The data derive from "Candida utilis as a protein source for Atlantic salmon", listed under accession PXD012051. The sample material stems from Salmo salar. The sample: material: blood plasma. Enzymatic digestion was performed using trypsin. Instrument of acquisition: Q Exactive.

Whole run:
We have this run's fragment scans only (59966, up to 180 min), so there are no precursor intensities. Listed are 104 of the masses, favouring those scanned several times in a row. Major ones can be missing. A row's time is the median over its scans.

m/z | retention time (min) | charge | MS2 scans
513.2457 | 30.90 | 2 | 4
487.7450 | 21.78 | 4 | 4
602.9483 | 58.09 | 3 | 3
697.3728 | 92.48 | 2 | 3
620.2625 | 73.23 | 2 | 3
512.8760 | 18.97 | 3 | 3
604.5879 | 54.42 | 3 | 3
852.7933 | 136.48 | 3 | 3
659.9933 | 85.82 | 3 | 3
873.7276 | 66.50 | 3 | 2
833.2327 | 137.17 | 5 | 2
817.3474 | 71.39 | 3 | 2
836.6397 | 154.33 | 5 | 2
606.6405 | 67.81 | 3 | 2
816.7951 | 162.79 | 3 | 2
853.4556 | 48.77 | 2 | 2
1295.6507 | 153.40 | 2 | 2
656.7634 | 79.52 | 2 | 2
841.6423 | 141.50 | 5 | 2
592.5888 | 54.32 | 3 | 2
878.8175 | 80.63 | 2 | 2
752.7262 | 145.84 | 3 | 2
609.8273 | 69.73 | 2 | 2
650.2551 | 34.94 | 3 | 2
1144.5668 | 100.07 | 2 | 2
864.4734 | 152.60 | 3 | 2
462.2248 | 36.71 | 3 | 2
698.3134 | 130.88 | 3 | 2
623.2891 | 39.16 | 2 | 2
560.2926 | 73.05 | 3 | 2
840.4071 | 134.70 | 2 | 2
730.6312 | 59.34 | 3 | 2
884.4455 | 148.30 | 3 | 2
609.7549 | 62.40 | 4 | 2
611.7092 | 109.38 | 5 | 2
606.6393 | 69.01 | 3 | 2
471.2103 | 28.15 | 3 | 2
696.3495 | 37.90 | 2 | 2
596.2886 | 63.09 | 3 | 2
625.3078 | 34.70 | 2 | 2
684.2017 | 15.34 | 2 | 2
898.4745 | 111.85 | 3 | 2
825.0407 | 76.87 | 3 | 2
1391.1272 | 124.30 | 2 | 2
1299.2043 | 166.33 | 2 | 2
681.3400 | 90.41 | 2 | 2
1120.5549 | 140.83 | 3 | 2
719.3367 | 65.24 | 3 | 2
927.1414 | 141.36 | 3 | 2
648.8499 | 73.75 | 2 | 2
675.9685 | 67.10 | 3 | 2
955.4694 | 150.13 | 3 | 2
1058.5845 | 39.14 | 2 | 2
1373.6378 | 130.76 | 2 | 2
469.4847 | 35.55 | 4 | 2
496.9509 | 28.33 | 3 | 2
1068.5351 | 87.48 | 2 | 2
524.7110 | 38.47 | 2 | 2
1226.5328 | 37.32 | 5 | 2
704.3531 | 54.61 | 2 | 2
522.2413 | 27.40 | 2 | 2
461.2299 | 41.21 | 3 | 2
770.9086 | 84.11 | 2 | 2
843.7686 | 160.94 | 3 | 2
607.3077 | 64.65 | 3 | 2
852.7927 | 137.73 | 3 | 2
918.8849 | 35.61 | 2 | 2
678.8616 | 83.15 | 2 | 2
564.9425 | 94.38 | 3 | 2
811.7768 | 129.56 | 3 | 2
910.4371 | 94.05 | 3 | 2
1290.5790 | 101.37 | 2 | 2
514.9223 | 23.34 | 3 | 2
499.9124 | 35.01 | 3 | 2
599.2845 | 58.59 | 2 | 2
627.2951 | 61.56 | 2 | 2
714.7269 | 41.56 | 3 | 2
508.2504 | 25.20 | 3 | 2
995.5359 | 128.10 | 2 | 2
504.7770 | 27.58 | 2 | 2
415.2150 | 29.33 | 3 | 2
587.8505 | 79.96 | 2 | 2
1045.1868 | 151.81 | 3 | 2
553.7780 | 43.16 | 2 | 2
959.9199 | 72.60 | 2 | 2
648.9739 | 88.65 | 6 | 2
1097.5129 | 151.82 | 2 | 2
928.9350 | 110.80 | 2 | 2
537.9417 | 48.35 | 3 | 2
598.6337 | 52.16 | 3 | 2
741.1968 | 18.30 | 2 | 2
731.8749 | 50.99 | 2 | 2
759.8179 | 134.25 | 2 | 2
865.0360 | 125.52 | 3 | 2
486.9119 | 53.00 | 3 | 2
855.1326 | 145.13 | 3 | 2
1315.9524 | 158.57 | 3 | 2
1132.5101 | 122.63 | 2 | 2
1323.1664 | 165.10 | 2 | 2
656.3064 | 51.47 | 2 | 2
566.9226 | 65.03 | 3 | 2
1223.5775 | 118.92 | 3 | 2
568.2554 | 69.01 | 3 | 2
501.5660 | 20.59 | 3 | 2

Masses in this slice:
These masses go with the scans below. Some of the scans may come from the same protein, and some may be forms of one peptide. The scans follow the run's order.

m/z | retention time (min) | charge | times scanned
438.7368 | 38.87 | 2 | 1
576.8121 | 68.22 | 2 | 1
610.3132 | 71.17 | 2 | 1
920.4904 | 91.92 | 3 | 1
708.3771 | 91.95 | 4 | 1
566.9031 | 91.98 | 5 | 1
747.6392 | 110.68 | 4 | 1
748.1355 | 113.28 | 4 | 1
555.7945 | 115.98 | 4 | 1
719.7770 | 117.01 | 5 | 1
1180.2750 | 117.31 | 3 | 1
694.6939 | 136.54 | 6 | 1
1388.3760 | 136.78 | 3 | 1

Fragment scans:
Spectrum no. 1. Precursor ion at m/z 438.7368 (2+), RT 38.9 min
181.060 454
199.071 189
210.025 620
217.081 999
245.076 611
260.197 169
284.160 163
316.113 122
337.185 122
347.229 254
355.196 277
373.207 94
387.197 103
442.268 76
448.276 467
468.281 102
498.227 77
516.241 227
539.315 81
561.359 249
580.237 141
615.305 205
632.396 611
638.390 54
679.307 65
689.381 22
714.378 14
Possible peptides:
  DEAITSIK: very high, 99%
Protein: Apolipoprotein A-II (LOC106605687, A0A1S3RYP1)
Fragment annotation: a2 (217.081), b2 (245.076), y2 (260.197), b3 (316.113), y3 (347.229), int. AITS (373.207), y4 (448.276), y5 (561.359), y6 (632.396)

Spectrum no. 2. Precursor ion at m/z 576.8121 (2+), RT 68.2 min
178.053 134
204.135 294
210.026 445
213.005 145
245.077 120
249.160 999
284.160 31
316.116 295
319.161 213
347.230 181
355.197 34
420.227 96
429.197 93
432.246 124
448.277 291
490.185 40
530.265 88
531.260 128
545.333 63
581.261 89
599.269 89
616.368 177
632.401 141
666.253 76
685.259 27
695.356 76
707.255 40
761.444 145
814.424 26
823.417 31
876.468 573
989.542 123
Against scan 1, this peptide measures about 276.15 Da heavier. Shared peaks include scan 1's y3, y4 and y6.
Possible peptides:
  YLDEAITSIK: very high, 99%
Protein: Apolipoprotein A-II (LOC106605687, A0A1S3RYP1)
Fragment annotation: int. DE (245.077), a2 (249.160), int. DEA (316.116), y3 (347.230), int. LDEA (429.197), y4 (448.277), y6 (632.401), y7 (761.444), y8 (876.468)

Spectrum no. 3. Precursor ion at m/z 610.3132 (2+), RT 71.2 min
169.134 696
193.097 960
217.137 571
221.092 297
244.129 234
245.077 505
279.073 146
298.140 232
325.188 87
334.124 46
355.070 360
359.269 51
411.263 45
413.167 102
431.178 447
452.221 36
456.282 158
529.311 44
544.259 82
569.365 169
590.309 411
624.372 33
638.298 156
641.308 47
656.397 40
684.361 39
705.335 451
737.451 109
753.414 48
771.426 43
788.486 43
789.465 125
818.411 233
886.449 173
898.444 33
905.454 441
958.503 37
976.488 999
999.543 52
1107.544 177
Possible peptides:
  GYLDKVLPAED: very high, 99%
Protein: Apolipoprotein A-II (LOC106605687, A0A1S3RYP1)
Fragment annotation: a2 (193.097), b2 (221.092), y2-H2O (245.077), int. PAE (298.140), y3 (334.124), y4-H2O (413.167), y4 (431.178), int. LDKV (456.282), y5 (544.259), y7-H2O (753.414), y7 (771.426), b7 (789.465), y8 (886.449), y9 (999.543)

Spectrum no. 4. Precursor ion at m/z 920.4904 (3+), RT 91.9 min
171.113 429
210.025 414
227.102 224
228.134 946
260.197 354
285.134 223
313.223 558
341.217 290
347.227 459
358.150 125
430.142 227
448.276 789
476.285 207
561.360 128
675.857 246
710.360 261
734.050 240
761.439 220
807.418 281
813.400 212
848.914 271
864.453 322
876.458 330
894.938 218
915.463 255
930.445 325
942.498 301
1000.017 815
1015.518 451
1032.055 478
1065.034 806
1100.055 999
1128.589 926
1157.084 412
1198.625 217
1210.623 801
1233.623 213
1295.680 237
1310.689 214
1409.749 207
Compared with scan 2, the neutral mass is about 1606.84 Da heavier. Shared peaks include scan 2's y3, y4, y7 and y8.
Possible peptides:
  GLGLYGHYVRPHVGTYLDEAITSIK: very high, 99%
Protein: Apolipoprotein A-II (LOC106605687, A0A1S3RYP1)
Fragment annotation: b2 (171.113), b3 (228.134), y2 (260.197), a4 (313.223), b4 (341.217), y3 (347.227), int. YGH (358.150), y4 (448.276), y5 (561.360), b12^2+ (675.857), y7 (761.439), y8 (876.458), b17^2+ (942.498), b18^2+ (1000.017), b20^2+ (1100.055), y20^2+ (1128.589), y12 (1310.689), y13 (1409.749)

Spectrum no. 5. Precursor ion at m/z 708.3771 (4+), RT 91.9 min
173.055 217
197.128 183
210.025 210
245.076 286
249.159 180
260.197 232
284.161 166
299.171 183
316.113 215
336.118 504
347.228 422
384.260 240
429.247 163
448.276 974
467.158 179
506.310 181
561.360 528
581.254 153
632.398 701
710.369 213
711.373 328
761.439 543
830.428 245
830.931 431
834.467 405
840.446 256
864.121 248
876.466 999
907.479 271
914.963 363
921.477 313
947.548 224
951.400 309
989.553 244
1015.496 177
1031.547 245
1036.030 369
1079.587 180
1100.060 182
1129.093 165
Relative to scan 4, this peptide measures about 71.03 Da heavier. Shared peaks include that scan's y2, y3, y4, y5, y7 and y8. Shifted by that mass, divided by the ion's charge: scan 4's b3 to 299.171 (b4 here), b12^2+ to 711.373 (b13^2+ here).
Possible peptides:
  AGLGLYGHYVRPHVGTYLDEAITSIK: high, 90%
Protein: Apolipoprotein A-II (LOC106605687, A0A1S3RYP1)
Fragment annotation: int. DE (245.076), y2 (260.197), b4 (299.171), int. DEA (316.113), y3 (347.228), y4 (448.276), y5 (561.360), y6 (632.398), b13^2+ (711.373), y7 (761.439), b16-H2O^2+ (830.931), y8 (876.466), b17^2+ (921.477), y9 (989.553), b20^2+ (1100.060)

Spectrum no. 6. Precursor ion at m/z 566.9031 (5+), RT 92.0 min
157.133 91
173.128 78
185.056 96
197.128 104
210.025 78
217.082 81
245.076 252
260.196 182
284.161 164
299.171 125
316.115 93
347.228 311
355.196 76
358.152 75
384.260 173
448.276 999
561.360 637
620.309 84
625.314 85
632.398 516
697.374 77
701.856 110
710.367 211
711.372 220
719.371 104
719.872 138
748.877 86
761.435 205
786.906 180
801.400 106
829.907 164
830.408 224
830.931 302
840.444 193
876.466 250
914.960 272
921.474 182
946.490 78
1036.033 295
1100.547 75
The same neutral mass as scan 5, at another charge and at about the same time. Recurring here: that scan's b17^2+, y2, y3, y4, y5, y6, y7 and y8.
Possible peptides:
  AGLGLYGHYVRPHVGTYLDEAITSIK: high, 90%
Protein: Apolipoprotein A-II (LOC106605687, A0A1S3RYP1)
Fragment annotation: int. DE-CO (217.082), int. DE (245.076), y2 (260.196), b4 (299.171), int. DEA (316.115), y3 (347.228), int. YGH (358.152), y4 (448.276), y5 (561.360), y6 (632.398), b13^2+ (711.372), y7 (761.435), b16-H2O^2+ (830.931), y8 (876.466), b17^2+ (921.474)

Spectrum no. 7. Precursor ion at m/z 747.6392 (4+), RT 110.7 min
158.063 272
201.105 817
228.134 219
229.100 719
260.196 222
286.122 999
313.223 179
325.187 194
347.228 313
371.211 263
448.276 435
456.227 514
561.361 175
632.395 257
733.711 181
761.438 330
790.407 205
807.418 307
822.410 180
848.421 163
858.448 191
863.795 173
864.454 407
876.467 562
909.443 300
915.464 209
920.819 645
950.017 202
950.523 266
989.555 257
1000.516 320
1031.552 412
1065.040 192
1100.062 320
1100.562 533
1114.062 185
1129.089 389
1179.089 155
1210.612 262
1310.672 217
Against scan 5, this peptide measures about 157.05 Da heavier. The peaks in common include that scan's y2, y3, y4, y5, y6, y7, y8 and y9. Shifted by that mass: that scan's b4 to 456.227 (b5 here).
Possible peptides:
  (+26.02)-MAGLGLYGHYVRPHVGTYLDEAITSIK: high, 90%
Protein: Apolipoprotein A-II (LOC106605687, A0A1S3RYP1)
Fragment annotation: b1 (158.063), a2 (201.105), int. GLG (228.134), b2 (229.100), y2 (260.196), b3 (286.122), y3 (347.228), y4 (448.276), b5 (456.227), y5 (561.361), y6 (632.395), y7 (761.438), y8-H2O (858.448), y23^3+ (863.795), y8 (876.467), y17^2+ (950.017), y17^2+ isotope (950.523), y9 (989.555), y18^2+ (1031.552), b20^2+ (1114.062), y12 (1310.672)

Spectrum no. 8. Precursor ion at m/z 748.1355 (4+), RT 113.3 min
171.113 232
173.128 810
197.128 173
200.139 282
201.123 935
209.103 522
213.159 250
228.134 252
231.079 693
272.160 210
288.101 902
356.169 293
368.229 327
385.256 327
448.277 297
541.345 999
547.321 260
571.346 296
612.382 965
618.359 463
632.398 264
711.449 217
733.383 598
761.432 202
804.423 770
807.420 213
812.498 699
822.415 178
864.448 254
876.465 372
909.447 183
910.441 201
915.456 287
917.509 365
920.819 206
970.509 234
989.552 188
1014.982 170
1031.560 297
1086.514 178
Possible peptides:
  (+27.99)-MAGLGLYGHYVRPHVGTYLDEAITSIK: very low, 35%
Protein: Apolipoprotein A-II (LOC106605687, A0A1S3RYP1), if the peptide is right
Fragment annotation: int. GLG (228.134), b2 (231.079), b3 (288.101), y4 (448.277), y6 (632.398), y7 (761.432), y8 (876.465), y9 (989.552), y18^2+ (1031.560)

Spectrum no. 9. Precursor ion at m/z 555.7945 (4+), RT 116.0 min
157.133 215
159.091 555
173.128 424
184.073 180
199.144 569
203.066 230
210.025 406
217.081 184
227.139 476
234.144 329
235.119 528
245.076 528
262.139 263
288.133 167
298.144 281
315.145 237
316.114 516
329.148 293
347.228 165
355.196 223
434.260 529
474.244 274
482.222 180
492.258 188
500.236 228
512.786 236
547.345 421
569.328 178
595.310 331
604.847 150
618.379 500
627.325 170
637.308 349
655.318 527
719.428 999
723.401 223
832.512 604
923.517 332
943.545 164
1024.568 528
Possible peptides:
  PHVGTYLDEAITSIKGYLDK: very high, 99%
Protein: Apolipoprotein A-II (LOC106605687, A0A1S3RYP1)
Fragment annotation: b2 (235.119), y2 (262.139), int. DEA (316.114), b5-H2O (474.244), b5 (492.258), y9^2+ (512.786), y10^2+ (569.328), y5 (595.310), y11^2+ (604.847), a6 (627.325), b6-H2O (637.308), b6 (655.318), y6 (723.401), y8 (923.517), y9 (1024.568)

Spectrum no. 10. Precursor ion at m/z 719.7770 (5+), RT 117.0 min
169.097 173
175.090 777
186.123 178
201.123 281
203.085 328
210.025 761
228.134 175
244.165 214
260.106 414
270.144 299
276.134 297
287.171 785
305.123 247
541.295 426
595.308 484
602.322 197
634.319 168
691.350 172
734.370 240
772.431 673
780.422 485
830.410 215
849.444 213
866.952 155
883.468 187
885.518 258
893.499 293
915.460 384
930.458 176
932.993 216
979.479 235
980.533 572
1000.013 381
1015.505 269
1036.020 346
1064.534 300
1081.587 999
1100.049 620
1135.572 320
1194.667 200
Possible peptides:
  MAGLGLYGHYVRPHVGTYLDEAITSIK(+57.02)GYLDK: very low, 35%
Protein: Apolipoprotein A-II (LOC106605687, A0A1S3RYP1), if the peptide is right
Fragment annotation: a2 (175.090), b2 (203.085), int. GLG (228.134), b3 (260.106), y9^2+ (541.295), y5 (595.308), b20^3+ (734.370), y6 (780.422), y7 (893.499), y8 (980.533), y9 (1081.587), y10 (1194.667)

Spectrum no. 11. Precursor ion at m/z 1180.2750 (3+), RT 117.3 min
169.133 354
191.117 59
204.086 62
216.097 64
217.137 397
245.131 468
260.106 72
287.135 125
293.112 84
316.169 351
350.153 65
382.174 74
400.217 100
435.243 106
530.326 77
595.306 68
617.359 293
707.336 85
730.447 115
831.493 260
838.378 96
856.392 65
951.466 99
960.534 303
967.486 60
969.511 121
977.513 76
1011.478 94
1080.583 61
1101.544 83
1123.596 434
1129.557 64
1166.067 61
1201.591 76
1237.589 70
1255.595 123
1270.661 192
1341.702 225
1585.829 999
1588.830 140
Possible peptides: no reliable match

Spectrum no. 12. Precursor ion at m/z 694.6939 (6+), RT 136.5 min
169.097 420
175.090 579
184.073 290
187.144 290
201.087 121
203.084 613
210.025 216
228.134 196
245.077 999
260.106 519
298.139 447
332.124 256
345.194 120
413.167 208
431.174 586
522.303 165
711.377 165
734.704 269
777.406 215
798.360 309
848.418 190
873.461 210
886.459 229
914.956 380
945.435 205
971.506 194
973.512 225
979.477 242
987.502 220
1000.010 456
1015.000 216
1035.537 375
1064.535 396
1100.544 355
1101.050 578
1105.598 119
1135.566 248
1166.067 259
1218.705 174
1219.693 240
Possible peptides:
  MAGLGLYGHYVRPHVGTYLDEAITSIKGYLDKVLPAED picked at isotope +1: very low, 35%
Protein: Apolipoprotein A-II (LOC106605687, A0A1S3RYP1), if the peptide is right
Fragment annotation: a2 (175.090), b2 (203.084), int. GLG (228.134), y2-H2O (245.077), b3 (260.106), int. PAE (298.139), y4-H2O (413.167), y4 (431.174), b20^2+ (1101.050)

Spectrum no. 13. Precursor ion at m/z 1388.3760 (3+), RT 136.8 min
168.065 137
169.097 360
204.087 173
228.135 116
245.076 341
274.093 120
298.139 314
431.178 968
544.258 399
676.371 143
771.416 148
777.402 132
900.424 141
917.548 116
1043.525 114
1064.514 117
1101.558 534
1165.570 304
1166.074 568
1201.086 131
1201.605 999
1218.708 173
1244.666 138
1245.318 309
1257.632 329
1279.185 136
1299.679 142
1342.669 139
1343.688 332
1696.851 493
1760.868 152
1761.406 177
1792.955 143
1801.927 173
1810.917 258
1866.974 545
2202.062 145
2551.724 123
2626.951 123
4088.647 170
Possible peptides: not identified

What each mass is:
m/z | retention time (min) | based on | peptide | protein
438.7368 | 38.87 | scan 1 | DEAITSIK | Apolipoprotein A-II (A0A1S3RYP1)
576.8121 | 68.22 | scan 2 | YLDEAITSIK | Apolipoprotein A-II (A0A1S3RYP1)
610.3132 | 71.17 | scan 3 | GYLDKVLPAED | Apolipoprotein A-II (A0A1S3RYP1)
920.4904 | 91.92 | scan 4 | GLGLYGHYVRPHVGTYLDEAITSIK | Apolipoprotein A-II (A0A1S3RYP1)
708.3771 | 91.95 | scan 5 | AGLGLYGHYVRPHVGTYLDEAITSIK | Apolipoprotein A-II (A0A1S3RYP1)
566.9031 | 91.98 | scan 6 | AGLGLYGHYVRPHVGTYLDEAITSIK | Apolipoprotein A-II (A0A1S3RYP1)
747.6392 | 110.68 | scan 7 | (+26.02)-MAGLGLYGHYVRPHVGTYLDEAITSIK | Apolipoprotein A-II (A0A1S3RYP1)
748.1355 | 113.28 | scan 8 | (+27.99)-MAGLGLYGHYVRPHVGTYLDEAITSIK (only a guess) | Apolipoprotein A-II (A0A1S3RYP1), if the peptide is right
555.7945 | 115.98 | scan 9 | PHVGTYLDEAITSIKGYLDK | Apolipoprotein A-II (A0A1S3RYP1)
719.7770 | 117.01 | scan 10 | MAGLGLYGHYVRPHVGTYLDEAITSIK(+57.02)GYLDK (only a guess) | Apolipoprotein A-II (A0A1S3RYP1), if the peptide is right
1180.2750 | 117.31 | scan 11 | no label | -
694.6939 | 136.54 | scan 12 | MAGLGLYGHYVRPHVGTYLDEAITSIKGYLDKVLPAED picked at isotope +1 (only a guess) | Apolipoprotein A-II (A0A1S3RYP1), if the peptide is right
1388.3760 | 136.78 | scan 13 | no label | -

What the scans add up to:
- Scans 1, 2, 3, 4, 5, 6, 7 and 9: 7 peptides of Apolipoprotein A-II (LOC106605687, A0A1S3RYP1). These scans cover residues 148-185 of its 185 residues. Scans 8, 10 and 12 may belong here too.